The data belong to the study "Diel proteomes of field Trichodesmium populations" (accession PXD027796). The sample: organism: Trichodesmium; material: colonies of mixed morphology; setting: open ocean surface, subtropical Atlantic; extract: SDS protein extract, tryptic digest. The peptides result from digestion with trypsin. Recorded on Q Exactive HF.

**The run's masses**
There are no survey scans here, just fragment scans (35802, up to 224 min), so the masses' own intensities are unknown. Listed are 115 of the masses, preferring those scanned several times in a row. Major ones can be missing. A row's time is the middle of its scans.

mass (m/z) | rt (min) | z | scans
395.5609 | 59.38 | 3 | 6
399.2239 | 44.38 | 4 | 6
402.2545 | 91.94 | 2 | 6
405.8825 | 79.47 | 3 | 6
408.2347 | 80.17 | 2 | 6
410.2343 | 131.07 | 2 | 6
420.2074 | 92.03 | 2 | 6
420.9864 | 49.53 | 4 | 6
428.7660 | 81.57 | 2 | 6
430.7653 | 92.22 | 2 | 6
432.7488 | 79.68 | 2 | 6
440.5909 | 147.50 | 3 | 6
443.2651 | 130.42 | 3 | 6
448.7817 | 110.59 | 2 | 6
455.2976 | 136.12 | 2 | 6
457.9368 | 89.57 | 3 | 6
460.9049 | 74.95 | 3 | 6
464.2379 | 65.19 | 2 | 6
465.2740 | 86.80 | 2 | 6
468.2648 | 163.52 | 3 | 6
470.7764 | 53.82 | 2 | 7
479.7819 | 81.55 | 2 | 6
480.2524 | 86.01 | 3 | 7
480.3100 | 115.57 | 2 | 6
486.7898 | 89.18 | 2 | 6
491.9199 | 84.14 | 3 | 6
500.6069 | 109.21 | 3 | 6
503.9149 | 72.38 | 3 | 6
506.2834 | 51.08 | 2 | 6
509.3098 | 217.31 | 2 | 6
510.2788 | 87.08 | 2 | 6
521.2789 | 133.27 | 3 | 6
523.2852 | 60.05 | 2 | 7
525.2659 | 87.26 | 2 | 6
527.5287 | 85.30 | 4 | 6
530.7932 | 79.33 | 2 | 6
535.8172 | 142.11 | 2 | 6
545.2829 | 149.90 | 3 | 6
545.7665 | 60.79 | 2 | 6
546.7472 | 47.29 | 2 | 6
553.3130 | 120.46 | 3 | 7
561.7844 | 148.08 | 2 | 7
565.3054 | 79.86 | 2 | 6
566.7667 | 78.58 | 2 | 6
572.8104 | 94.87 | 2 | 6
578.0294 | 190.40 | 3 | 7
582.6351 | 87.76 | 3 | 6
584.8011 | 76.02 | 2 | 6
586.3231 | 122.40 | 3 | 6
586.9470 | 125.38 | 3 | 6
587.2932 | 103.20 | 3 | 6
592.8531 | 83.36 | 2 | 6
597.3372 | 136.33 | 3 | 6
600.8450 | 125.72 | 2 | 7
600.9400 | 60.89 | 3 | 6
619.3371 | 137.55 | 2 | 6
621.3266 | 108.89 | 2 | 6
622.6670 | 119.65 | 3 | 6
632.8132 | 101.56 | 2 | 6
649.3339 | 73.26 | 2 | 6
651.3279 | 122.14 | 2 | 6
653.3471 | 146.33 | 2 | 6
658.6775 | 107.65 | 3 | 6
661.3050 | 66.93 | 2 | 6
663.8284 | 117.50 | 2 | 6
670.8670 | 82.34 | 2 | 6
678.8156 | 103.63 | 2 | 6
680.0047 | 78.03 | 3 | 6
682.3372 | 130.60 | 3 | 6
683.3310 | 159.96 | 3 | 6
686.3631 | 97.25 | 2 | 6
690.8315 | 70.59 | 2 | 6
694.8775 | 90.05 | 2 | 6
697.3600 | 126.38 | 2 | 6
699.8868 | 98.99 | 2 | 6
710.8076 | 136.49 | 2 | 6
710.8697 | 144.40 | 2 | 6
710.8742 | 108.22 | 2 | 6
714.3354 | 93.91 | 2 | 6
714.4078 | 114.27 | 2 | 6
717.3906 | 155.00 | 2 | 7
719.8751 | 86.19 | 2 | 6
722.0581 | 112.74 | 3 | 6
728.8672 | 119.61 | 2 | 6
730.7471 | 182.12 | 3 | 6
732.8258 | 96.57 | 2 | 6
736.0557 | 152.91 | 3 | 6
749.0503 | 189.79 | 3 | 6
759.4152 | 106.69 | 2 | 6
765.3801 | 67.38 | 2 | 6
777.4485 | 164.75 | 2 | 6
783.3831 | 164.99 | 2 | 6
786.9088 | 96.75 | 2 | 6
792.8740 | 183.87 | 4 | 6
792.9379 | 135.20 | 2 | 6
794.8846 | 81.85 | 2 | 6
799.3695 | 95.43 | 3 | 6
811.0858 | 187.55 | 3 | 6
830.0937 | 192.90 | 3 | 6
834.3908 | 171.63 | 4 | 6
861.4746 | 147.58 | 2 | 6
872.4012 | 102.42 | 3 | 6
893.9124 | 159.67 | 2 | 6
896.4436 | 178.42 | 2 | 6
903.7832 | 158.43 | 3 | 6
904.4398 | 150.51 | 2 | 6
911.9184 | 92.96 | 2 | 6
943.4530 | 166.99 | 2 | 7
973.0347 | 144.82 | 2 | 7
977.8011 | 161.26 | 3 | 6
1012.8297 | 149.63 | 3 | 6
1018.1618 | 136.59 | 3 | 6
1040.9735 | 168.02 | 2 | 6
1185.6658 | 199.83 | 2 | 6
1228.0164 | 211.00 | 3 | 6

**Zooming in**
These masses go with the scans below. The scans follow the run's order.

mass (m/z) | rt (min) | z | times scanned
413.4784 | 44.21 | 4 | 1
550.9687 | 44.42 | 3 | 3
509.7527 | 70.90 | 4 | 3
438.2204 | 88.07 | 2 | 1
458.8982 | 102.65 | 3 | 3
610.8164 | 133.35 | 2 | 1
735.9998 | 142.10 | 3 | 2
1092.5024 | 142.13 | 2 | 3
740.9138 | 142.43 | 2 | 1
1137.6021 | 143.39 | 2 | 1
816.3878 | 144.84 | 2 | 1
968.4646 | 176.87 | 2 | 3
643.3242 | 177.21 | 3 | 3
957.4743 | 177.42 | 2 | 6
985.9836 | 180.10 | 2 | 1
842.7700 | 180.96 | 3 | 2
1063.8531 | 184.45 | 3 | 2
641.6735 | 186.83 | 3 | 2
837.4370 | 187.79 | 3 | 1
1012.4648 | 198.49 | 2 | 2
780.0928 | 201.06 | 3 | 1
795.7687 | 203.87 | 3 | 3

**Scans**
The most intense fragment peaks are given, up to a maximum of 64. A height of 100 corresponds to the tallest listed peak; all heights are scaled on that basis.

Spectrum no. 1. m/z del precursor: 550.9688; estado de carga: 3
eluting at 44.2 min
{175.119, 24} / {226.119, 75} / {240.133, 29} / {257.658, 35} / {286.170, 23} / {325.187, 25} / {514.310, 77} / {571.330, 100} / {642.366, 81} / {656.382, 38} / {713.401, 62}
Proposed sequence: EKPQVGEVAAAGPGK[Carbamidomethyl]R (40%)
Fragment assignments:
- y1, 175.119
- y4, 514.310
- y4 2+, 257.658
- y5, 571.330
- y5 2+, 286.170
- y6, 642.366
- y7, 713.401
- b2-H2O, 240.133
- internal-PQ, 226.119
- internal-PQV, 325.187

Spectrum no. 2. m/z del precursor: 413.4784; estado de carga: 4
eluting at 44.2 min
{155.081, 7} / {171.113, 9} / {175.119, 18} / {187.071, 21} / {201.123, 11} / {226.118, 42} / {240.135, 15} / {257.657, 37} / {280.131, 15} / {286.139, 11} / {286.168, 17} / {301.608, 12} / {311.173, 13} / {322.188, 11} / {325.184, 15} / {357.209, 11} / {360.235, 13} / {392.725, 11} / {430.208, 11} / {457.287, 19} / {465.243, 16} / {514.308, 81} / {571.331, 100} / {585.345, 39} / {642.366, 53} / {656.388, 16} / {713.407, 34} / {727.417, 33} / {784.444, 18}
Proposed sequence: EKPQVGEVAAAGPGK[Carbamidomethyl]R (35%)
Fragment assignments:
- y1, 175.119
- y2, 360.235
- y4, 514.308
- y4 2+, 257.657
- y5, 571.331
- y5 2+, 286.168
- y6, 642.366
- y7, 713.407
- y7 2+, 357.209
- y8, 784.444
- y8 2+, 392.725
- b2-H2O, 240.135
- b4-H2O, 465.243
- b6-H2O 2+, 311.173
- internal-GP, 155.081
- internal-VA, 171.113
- internal-GE, 187.071
- internal-PQ, 226.118
- internal-VGE, 286.139
- internal-PQV, 325.184

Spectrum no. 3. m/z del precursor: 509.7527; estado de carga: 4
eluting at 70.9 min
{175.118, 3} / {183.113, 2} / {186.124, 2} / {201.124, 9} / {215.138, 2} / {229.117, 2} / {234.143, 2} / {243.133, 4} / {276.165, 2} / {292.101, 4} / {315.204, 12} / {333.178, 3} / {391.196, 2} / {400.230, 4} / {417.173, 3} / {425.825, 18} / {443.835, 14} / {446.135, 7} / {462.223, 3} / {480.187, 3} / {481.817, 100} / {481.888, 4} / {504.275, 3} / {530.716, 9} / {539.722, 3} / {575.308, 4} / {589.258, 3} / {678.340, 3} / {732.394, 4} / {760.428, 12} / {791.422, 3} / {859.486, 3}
Proposed sequence: M[Oxidation]SGGD[Dehydrated]HLHSGTVVGKLEGEK (20%) or M[Oxidation]S[Dehydrated]GGDHLHSGTVVGKLEGEK (15%)
The peaks do not settle the modification site.
Fragment assignments for the leading candidate:
- y3, 333.178
- y4, 462.223
- y5, 575.308
- y7, 760.428
- y8, 859.486
- b3, 292.101
- b5, 446.135
- b8 2+, 417.173
- b11 2+, 539.722
- b12 2+, 589.258
- b10-H2O 2+, 480.187
- b11-H2O 2+, 530.716

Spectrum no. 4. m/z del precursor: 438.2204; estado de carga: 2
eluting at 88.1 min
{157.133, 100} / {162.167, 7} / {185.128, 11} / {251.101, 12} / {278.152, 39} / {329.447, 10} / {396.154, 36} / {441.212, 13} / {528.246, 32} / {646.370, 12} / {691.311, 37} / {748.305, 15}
Proposed sequence: ALYSYMK (99%)
Fragment assignments:
- y2, 278.152
- y3, 441.212
- y4, 528.246
- y5, 691.311
- b2, 185.128
- a2, 157.133
- internal-YS, 251.101

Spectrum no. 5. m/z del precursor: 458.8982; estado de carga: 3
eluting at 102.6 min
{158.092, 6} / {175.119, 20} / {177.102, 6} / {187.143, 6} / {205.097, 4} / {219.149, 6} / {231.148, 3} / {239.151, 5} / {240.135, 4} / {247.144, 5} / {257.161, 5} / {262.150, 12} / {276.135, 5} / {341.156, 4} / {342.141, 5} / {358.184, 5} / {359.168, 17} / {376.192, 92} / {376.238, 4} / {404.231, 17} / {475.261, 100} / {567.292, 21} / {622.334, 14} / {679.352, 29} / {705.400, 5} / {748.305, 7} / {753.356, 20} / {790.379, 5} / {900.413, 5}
Proposed sequence: KQFYEGFVNSR (99%)
Fragment assignments:
- y1, 175.119
- y2, 262.150
- y3, 376.192
- y4, 475.261
- y5, 622.334
- y6, 679.352
- b2, 257.161
- b3, 404.231
- b4, 567.292
- b6, 753.356
- y1-NH3, 158.092
- y3-H2O, 358.184
- y3-NH3, 359.168
- y7-H2O, 790.379
- b2-H2O, 239.151
- b2-NH3, 240.135
- a3, 376.238
- internal-GF-CO, 177.102
- internal-GF, 205.097
- internal-FV-CO, 219.149
- internal-FV, 247.144
- internal-QF, 276.135

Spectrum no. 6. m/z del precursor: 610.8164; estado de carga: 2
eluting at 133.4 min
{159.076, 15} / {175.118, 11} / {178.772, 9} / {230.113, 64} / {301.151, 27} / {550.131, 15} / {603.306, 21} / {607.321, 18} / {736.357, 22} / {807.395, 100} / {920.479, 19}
Proposed sequence: TGAAIAEFVEGR (99%)
Fragment assignments:
- y1, 175.118
- y5, 607.321
- y6, 736.357
- y7, 807.395
- y8, 920.479
- b2, 159.076
- b3, 230.113
- b4, 301.151

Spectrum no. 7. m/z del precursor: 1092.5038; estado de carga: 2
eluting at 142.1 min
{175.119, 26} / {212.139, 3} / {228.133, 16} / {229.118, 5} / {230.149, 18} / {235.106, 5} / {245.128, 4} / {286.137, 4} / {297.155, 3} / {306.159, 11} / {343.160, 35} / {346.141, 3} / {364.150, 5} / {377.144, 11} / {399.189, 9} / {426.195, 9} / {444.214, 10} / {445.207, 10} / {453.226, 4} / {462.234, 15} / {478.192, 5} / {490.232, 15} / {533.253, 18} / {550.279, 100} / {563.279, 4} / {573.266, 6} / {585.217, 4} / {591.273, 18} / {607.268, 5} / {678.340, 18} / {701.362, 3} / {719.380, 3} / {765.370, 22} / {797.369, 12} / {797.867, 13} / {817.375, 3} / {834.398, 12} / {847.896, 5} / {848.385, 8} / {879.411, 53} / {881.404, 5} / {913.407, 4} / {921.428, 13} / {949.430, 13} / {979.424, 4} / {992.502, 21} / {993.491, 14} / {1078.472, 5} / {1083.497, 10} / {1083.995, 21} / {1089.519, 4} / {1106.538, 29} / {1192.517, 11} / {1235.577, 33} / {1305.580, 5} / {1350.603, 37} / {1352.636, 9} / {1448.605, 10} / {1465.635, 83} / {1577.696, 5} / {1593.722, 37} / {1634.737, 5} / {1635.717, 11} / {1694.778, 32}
Proposed sequence: GGLDFTKDDENINSQPFMR (99%)
Fragment assignments:
- y1, 175.119
- y2, 306.159
- y3, 453.226
- y4, 550.279
- y5, 678.340
- y6, 765.370
- y7, 879.411
- y8, 992.502
- y9, 1106.538
- y10, 1235.577
- y11, 1350.603
- y12, 1465.635
- y13, 1593.722
- y13 2+, 797.369
- y14, 1694.778
- y14 2+, 847.896
- y15 2+, 921.428
- b3, 228.133
- b4, 343.160
- b5, 490.232
- b6, 591.273
- b7, 719.380
- b8, 834.398
- b9, 949.430
- b10, 1078.472
- b11, 1192.517
- b12, 1305.580
- b15, 1634.737
- y4-NH3, 533.253
- y9-NH3, 1089.519
- y12-NH3, 1448.605
- b6-H2O, 573.266
- b7-H2O, 701.362
- b8-NH3, 817.375
- a5, 462.234
- a6, 563.279
- precursor-H2O 2+, 1083.497
- precursor-NH3 2+, 1083.995
- internal-TK-H2O, 212.139
- internal-LD, 229.118
- internal-TK, 230.149
- internal-PF, 245.128
- internal-GLD, 286.137
- internal-DFT-H2O, 346.141
- internal-DFT, 364.150
- y13 2+ isotope, 797.867

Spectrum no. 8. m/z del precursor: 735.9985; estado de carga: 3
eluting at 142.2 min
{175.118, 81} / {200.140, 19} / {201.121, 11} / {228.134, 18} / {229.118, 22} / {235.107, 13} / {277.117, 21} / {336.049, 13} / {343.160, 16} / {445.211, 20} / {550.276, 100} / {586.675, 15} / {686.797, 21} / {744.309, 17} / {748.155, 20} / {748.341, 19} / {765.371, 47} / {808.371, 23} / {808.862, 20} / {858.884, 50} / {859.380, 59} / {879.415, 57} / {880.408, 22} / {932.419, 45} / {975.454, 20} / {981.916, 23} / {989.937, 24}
Compared with scan 7, this peptide measures about 21.98 Da heavier. The peaks in common include that scan's b3, b4, y1, y4, y6 and y7. Moved by the same mass, divided by the ion's charge: that scan's y13 2+ to 808.371, y14 2+ to 858.884, y15 2+ to 932.419.
Proposed sequence: GGLDFTKDDENINSQPFMR, carrying a sodium ion in place of a proton (+21.982 Da) at an undetermined site (90%)
Fragment assignments:
- y1, 175.118
- y4, 550.276
- y6, 765.371
- y7, 879.415
- y11 2+, 686.797
- y12 2+, 744.309
- y13 2+, 808.371
- y14 2+, 858.884
- y15 2+, 932.419
- y16 2+, 989.937
- b3, 228.134
- b4, 343.160
- y6-NH3, 748.341
- a3, 200.140
- internal-LD-CO, 201.121
- internal-LD, 229.118
- y14 2+ isotope, 859.380

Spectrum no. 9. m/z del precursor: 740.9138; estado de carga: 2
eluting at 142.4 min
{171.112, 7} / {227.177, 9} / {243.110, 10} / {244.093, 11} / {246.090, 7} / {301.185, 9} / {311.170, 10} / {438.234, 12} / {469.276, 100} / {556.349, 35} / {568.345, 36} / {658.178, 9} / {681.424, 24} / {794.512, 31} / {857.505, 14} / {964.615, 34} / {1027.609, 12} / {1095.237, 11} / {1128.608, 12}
Proposed sequence: AAMNEGLLIVPAGPK (90%)
Fragment assignments:
- y3, 301.185
- y5, 469.276
- y6, 568.345
- y7, 681.424
- y8, 794.512
- y10, 964.615
- internal-GL, 171.112
- internal-LL, 227.177
- internal-NE, 244.093
- internal-MN, 246.090

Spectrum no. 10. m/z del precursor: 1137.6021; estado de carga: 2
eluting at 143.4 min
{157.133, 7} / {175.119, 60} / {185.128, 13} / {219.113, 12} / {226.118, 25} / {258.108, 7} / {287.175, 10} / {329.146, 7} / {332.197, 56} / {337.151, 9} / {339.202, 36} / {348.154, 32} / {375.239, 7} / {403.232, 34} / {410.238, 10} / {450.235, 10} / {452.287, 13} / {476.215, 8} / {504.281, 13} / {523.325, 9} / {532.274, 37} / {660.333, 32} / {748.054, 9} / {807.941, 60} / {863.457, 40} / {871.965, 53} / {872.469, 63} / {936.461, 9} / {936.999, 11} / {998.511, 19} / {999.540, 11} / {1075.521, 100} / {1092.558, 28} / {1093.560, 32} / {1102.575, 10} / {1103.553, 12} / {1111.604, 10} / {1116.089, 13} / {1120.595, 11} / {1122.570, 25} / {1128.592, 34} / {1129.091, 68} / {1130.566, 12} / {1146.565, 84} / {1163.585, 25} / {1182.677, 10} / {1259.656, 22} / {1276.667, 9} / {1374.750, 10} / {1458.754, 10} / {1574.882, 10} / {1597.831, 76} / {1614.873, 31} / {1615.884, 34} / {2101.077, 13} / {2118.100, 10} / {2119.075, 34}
Proposed sequence: ALFAEQPQLIAPGGNAYTSR[Methyl]R (35%)
Fragment assignments:
- y1, 175.119
- y10, 1092.558
- y11, 1163.585
- y12, 1276.667
- y15, 1614.873
- y15 2+, 807.941
- y16 2+, 871.965
- b2, 185.128
- b3, 332.197
- b4, 403.232
- b5, 532.274
- b6, 660.333
- b9, 998.511
- b10, 1111.604
- y7-H2O, 863.457
- y10-NH3, 1075.521
- y11-NH3, 1146.565
- y12-NH3, 1259.656
- y15-NH3, 1597.831
- y20-NH3 2+, 1093.560
- a2, 157.133
- a4, 375.239
- a5, 504.281
- precursor-H2O 2+, 1128.592
- precursor-NH3 2+, 1129.091
- internal-FA, 219.113
- internal-QP, 226.118
- internal-EQ, 258.108
- internal-AEQ, 329.146
- internal-PQL, 339.202
- internal-FAE, 348.154
- internal-PQLI, 452.287
- internal-FAEQ, 476.215
- internal-PQLIA, 523.325
- y16 2+ isotope, 872.469
- y15 isotope, 1615.884

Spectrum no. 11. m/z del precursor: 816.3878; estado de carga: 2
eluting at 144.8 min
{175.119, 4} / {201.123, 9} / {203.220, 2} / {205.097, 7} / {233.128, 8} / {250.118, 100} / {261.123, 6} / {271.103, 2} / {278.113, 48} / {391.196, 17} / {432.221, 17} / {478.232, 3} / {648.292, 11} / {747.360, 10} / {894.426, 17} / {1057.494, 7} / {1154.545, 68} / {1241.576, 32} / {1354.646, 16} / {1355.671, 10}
Proposed sequence: [Carbamidomethyl]-GYLSPYFVTDQER (70%)
Fragment assignments:
- y1, 175.119
- y3, 432.221
- y5, 648.292
- y6, 747.360
- y7, 894.426
- y8, 1057.494
- y9, 1154.545
- y10, 1241.576
- y11, 1354.646
- b2, 278.113
- b3, 391.196
- b4, 478.232
- a2, 250.118
- internal-LS, 201.123
- internal-PY-CO, 233.128
- internal-PY, 261.123

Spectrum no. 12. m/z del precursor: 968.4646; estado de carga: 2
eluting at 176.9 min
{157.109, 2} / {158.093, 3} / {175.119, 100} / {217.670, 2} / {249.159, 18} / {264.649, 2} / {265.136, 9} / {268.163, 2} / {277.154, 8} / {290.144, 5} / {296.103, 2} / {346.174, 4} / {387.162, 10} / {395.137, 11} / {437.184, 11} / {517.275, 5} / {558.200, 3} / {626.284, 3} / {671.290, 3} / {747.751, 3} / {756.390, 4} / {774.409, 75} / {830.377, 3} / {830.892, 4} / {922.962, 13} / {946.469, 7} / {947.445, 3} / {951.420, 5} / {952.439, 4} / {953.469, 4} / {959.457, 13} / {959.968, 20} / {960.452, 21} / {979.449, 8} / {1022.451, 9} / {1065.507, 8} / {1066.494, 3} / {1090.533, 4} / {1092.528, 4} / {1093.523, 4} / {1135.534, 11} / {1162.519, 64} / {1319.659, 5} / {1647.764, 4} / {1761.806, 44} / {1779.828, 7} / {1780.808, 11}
Proposed sequence: YIC[Carbamidomethyl]YALLAGDASVLNDR + a sodium ion in place of a proton (+21.982 Da) (site open) (40%)
Fragment assignments:
- y1, 175.119
- y2, 290.144
- y4, 517.275
- y7, 774.409
- b2, 277.154
- b3, 437.184
- b5, 671.290
- b10, 1162.519
- b16, 1761.806
- y1-H2O, 157.109
- y1-NH3, 158.093
- y3-NH3, 387.162
- y9-NH3, 951.420
- y10-NH3, 1022.451
- y11-NH3, 1135.534
- y13-NH3, 1319.659
- a2, 249.159
- precursor-H2O 2+, 959.457
- internal-C[Carbamidomethyl]YA, 395.137

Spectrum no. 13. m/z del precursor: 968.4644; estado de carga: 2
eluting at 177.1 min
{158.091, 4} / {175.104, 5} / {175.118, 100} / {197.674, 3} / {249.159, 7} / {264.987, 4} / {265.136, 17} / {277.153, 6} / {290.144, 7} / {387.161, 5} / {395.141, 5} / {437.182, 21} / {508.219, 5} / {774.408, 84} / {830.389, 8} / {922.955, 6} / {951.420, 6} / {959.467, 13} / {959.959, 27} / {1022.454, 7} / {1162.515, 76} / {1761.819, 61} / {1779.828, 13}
Proposed sequence: YIC[Carbamidomethyl]YALLAGDASVLNDR and a sodium ion in place of a proton (+21.982 Da), position not fixed by the fragments (40%)
Fragment assignments:
- y1, 175.118
- y2, 290.144
- y7, 774.408
- y15 2+, 830.389
- b2, 277.153
- b3, 437.182
- b10, 1162.515
- b16, 1761.819
- y1-NH3, 158.091
- y3-NH3, 387.161
- y9-NH3, 951.420
- y10-NH3, 1022.454
- a2, 249.159
- precursor-NH3 2+, 959.959
- internal-IC[Carbamidomethyl]YA, 508.219

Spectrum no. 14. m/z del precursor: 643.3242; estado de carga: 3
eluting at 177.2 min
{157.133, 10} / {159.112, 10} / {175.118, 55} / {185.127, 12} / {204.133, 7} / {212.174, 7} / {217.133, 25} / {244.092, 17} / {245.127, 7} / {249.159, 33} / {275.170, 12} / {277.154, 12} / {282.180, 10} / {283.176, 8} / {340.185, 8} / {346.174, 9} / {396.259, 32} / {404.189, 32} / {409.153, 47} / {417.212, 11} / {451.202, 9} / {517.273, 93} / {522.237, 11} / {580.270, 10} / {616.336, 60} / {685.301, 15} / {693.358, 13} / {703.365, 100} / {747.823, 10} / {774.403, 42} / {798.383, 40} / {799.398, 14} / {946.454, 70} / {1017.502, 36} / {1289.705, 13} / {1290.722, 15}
Proposed sequence: YIC[Propionamide]YALLAGDASVLNDR (90%)
Fragment assignments:
- y1, 175.118
- y3, 404.189
- y4, 517.273
- y5, 616.336
- y6, 703.365
- y7, 774.403
- y9, 946.454
- y10, 1017.502
- b2, 277.154
- b3, 451.202
- b5, 685.301
- b6, 798.383
- a2, 249.159
- internal-AL-CO, 157.133
- internal-AL, 185.127
- internal-AGD, 244.092
- internal-C[Propionamide]YA, 409.153
- internal-IC[Propionamide]YA, 522.237

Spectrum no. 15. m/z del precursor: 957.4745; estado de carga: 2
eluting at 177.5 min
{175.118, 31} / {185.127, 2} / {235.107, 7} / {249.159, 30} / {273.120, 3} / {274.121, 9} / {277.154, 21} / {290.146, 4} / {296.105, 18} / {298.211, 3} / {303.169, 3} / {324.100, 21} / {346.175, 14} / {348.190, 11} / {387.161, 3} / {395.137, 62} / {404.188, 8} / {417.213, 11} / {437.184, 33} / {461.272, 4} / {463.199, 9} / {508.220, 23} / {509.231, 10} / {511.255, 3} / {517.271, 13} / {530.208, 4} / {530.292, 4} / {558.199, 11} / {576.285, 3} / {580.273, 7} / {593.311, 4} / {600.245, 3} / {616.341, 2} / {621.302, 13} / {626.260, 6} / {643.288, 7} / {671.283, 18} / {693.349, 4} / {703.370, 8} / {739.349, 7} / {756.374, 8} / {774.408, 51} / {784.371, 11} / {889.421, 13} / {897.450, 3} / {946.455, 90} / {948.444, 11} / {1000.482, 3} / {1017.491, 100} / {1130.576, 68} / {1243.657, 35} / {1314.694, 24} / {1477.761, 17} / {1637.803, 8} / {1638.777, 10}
Relative to scan 14, this peptide measures about 14.02 Da lighter. Shared peaks include scan 14's y1, y3, y4, y5, y6, y7, y9 and y10. Moved by the same mass: scan 14's b3 to 437.184, b5 to 671.283, b6 to 784.371.
Proposed sequence: YIC[Carbamidomethyl]YALLAGDASVLNDR (99%)
Fragment assignments:
- y1, 175.118
- y2, 290.146
- y3, 404.188
- y4, 517.271
- y5, 616.341
- y6, 703.370
- y7, 774.408
- y9, 946.455
- y10, 1017.491
- y11, 1130.576
- y12, 1243.657
- y13, 1314.694
- y14, 1477.761
- y15, 1637.803
- b2, 277.154
- b3, 437.184
- b4, 600.245
- b5, 671.283
- b6, 784.371
- b7, 897.450
- y2-NH3, 273.120
- y3-NH3, 387.161
- a2, 249.159
- a5, 643.288
- a6, 756.374
- internal-AL, 185.127
- internal-YA, 235.107
- internal-IC[Carbamidomethyl], 274.121
- internal-C[Carbamidomethyl]Y-CO, 296.105
- internal-ALL, 298.211
- internal-C[Carbamidomethyl]Y, 324.100
- internal-YAL, 348.190
- internal-C[Carbamidomethyl]YA, 395.137
- internal-YALL, 461.272
- internal-IC[Carbamidomethyl]YA, 508.220

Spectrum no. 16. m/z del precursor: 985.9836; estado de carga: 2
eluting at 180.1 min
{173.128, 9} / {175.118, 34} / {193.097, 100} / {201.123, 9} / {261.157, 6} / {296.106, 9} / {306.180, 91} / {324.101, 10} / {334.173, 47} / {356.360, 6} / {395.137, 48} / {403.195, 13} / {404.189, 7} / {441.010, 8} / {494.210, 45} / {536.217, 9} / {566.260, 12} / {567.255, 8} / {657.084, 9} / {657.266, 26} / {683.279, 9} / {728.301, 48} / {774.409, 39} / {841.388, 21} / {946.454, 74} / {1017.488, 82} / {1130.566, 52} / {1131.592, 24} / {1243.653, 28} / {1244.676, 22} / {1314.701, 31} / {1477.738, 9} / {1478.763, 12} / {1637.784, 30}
Compared with scan 15, the neutral mass is about 57.02 Da heavier. The peaks in common include that scan's y7, y9, y10, y11, y12, y13, y14 and y15. Moved by the same mass: that scan's b2 to 334.173, b3 to 494.210, b4 to 657.266, b5 to 728.301, b6 to 841.388.
Proposed sequence: [Carbamidomethyl]-YIC[Carbamidomethyl]YALLAGDASVLNDR (70%)
Fragment assignments:
- y1, 175.118
- y3, 404.189
- y7, 774.409
- y9, 946.454
- y10, 1017.488
- y11, 1130.566
- y12, 1243.653
- y13, 1314.701
- y14, 1477.738
- y15, 1637.784
- b2, 334.173
- b3, 494.210
- b4, 657.266
- b5, 728.301
- b6, 841.388
- a1, 193.097
- a2, 306.180
- internal-C[Carbamidomethyl]Y-CO, 296.106
- internal-C[Carbamidomethyl]Y, 324.101
- internal-C[Carbamidomethyl]YA, 395.137

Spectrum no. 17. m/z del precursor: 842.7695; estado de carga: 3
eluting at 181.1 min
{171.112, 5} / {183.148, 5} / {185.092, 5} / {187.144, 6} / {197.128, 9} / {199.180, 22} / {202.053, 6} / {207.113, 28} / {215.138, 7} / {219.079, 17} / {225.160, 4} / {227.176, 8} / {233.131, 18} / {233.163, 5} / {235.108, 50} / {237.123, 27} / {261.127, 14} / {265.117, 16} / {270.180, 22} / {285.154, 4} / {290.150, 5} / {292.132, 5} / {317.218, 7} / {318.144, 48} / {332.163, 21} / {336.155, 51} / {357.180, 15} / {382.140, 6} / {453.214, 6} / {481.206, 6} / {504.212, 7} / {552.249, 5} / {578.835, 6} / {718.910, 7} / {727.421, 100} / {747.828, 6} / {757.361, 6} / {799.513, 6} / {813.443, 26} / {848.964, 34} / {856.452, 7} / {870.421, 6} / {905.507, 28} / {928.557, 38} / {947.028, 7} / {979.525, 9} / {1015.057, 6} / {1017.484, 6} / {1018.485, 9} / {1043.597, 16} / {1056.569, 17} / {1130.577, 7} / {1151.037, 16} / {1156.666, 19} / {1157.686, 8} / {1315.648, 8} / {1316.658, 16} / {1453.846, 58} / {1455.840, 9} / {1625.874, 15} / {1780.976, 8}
Proposed sequence: YATYAM[Oxidation]LAGDPSILDERVLNGLK (99%)
Fragment assignments:
- y3, 317.218
- y7, 799.513
- y8, 928.557
- y10, 1156.666
- y10 2+, 578.835
- y13, 1453.846
- y13 2+, 727.421
- y15, 1625.874
- y15 2+, 813.443
- y16 2+, 848.964
- y17 2+, 905.507
- b2, 235.108
- b3, 336.155
- y13-NH3 2+, 718.910
- b3-H2O, 318.144
- b4-H2O, 481.206
- b5-H2O, 552.249
- a2, 207.113
- internal-GL, 171.112
- internal-PS, 185.092
- internal-IL-CO, 199.180
- internal-AM[Oxidation], 219.079
- internal-IL, 227.176
- internal-M[Oxidation]L-CO, 233.131
- internal-TY-CO, 237.123
- internal-M[Oxidation]L, 261.127
- internal-TY, 265.117
- internal-LNG, 285.154
- internal-AM[Oxidation]L, 332.163
- internal-YAM[Oxidation], 382.140

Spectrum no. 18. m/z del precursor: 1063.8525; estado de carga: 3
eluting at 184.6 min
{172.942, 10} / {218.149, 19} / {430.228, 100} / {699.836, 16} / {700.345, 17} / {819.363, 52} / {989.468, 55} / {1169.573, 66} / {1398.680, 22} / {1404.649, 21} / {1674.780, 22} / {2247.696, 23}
Proposed sequence: IVIGEGERDEAPMLYIGEEVGIC[Carbamidomethyl]TQPDAK (60%)
Fragment assignments:
- y2, 218.149
- y4, 430.228
- y7, 819.363
- y9, 989.468
- b11, 1169.573

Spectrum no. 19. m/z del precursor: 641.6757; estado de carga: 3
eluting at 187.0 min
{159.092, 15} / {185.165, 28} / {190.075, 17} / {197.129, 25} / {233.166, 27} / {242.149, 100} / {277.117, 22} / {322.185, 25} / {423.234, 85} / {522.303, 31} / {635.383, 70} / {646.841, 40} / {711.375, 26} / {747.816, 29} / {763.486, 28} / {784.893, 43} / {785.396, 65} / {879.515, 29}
Proposed sequence: AAVLFEGGNWDKLVTFR (99%)
Fragment assignments:
- y2, 322.185
- y3, 423.234
- y4, 522.303
- y5, 635.383
- y6, 763.486
- y11 2+, 646.841
- y13 2+, 784.893
- b3, 242.149
- internal-FE, 277.117
- immonium W, 159.092
- y13 2+ isotope, 785.396

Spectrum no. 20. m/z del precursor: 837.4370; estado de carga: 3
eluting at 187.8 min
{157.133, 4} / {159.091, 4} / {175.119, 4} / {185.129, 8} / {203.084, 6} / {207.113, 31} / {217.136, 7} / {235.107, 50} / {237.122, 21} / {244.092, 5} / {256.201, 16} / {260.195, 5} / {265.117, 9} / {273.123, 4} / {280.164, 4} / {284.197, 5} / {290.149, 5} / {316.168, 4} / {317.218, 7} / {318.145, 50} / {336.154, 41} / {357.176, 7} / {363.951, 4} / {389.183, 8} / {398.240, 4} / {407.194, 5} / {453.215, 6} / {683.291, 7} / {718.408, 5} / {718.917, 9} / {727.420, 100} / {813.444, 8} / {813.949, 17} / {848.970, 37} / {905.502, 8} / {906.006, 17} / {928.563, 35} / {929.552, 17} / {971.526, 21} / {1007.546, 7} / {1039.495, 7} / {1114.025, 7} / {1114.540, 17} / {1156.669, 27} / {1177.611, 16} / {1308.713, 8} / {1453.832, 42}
Against scan 17, this peptide measures about 16.00 Da lighter. The peaks in common include scan 17's y3, y8, y10, y13, y13 2+, y15 2+, y16 2+ and y17 2+.
Proposed sequence: YATYAMLAGDPSILDERVLNGLK (90%)
Fragment assignments:
- y2, 260.195
- y3, 317.218
- y8, 928.563
- y10, 1156.669
- y13, 1453.832
- y13 2+, 727.420
- y15 2+, 813.444
- y16 2+, 848.970
- y17 2+, 905.502
- b2, 235.107
- b3, 336.154
- y13-H2O 2+, 718.408
- b3-H2O, 318.145
- a2, 207.113
- internal-LA-CO, 157.133
- internal-LA, 185.129
- internal-AM, 203.084
- internal-TY-CO, 237.122
- internal-AGD, 244.092
- internal-TY, 265.117
- internal-AML, 316.168
- internal-LAGD, 357.176
- internal-LNGL, 398.240
- internal-ATYA, 407.194

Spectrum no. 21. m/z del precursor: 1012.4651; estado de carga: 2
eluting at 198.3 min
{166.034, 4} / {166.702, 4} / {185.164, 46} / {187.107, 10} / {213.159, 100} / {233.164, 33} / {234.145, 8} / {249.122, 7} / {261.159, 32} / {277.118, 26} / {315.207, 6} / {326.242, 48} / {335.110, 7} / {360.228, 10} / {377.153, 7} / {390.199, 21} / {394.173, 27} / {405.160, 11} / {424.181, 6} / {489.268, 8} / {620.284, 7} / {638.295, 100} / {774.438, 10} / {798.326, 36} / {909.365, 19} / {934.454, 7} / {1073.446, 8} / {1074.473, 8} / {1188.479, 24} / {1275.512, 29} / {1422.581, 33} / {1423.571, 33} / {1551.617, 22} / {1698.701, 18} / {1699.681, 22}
Proposed sequence: IVLFEFSDFQC[Carbamidomethyl]PFC[Carbamidomethyl]SK (99%)
Fragment assignments:
- y2, 234.145
- y3, 394.173
- y5, 638.295
- y6, 798.326
- y8, 1073.446
- y9, 1188.479
- y10, 1275.512
- y11, 1422.581
- y12, 1551.617
- y13, 1698.701
- b2, 213.159
- b3, 326.242
- y5-H2O, 620.284
- y7-NH3, 909.365
- a2, 185.164
- internal-LF-CO, 233.164
- internal-FE-CO, 249.122
- internal-LF, 261.159
- internal-FE, 277.118
- internal-VLF, 360.228
- internal-LFE, 390.199
- internal-C[Carbamidomethyl]PF, 405.160
- internal-VLFE, 489.268

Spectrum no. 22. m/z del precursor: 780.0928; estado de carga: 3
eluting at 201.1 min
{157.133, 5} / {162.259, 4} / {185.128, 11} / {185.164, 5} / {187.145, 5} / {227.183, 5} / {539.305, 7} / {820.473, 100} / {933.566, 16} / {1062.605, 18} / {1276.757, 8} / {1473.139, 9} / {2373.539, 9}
Proposed sequence: LAAC[Carbamidomethyl]FLDSLATLEIPAIGHGIR (90%)
Fragment assignments:
- y5, 539.305
- y8, 820.473
- y9, 933.566
- y10, 1062.605
- b2, 185.128
- a2, 157.133

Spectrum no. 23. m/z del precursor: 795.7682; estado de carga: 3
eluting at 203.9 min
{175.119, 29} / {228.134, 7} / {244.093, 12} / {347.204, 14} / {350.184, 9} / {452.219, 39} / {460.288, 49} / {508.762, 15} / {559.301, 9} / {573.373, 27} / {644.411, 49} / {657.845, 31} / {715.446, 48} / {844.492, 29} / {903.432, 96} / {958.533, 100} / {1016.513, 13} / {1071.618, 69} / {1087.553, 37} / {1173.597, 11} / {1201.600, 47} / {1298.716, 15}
Proposed sequence: no peptide assigned

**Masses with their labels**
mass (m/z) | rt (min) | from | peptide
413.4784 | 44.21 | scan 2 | EKPQVGEVAAAGPGK[Carbamidomethyl]R (only a guess)
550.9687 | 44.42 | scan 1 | EKPQVGEVAAAGPGK[Carbamidomethyl]R (only a guess)
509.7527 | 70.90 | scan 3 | M[Oxidation]SGGD[Dehydrated]HLHSGTVVGKLEGEK (only a guess)
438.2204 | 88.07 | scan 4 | ALYSYMK
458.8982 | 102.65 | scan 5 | KQFYEGFVNSR
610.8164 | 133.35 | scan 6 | TGAAIAEFVEGR
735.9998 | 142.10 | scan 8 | GGLDFTKDDENINSQPFMR with a sodium ion in place of a proton (+21.982 Da) (unlocalised)
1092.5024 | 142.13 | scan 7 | GGLDFTKDDENINSQPFMR
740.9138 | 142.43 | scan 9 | AAMNEGLLIVPAGPK
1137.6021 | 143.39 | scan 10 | ALFAEQPQLIAPGGNAYTSR[Methyl]R (only a guess)
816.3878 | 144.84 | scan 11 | [Carbamidomethyl]-GYLSPYFVTDQER (uncertain)
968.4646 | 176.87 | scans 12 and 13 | YIC[Carbamidomethyl]YALLAGDASVLNDR with a sodium ion in place of a proton (+21.982 Da) (unlocalised) (only a guess)
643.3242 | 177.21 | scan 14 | YIC[Propionamide]YALLAGDASVLNDR
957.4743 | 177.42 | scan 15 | YIC[Carbamidomethyl]YALLAGDASVLNDR
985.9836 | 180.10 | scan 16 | [Carbamidomethyl]-YIC[Carbamidomethyl]YALLAGDASVLNDR (uncertain)
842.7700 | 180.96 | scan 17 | YATYAM[Oxidation]LAGDPSILDERVLNGLK
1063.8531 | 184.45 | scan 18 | IVIGEGERDEAPMLYIGEEVGIC[Carbamidomethyl]TQPDAK (uncertain)
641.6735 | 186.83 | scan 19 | AAVLFEGGNWDKLVTFR
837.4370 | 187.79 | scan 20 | YATYAMLAGDPSILDERVLNGLK
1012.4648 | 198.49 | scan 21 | IVLFEFSDFQC[Carbamidomethyl]PFC[Carbamidomethyl]SK
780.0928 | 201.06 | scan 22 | LAAC[Carbamidomethyl]FLDSLATLEIPAIGHGIR
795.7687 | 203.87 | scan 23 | unknown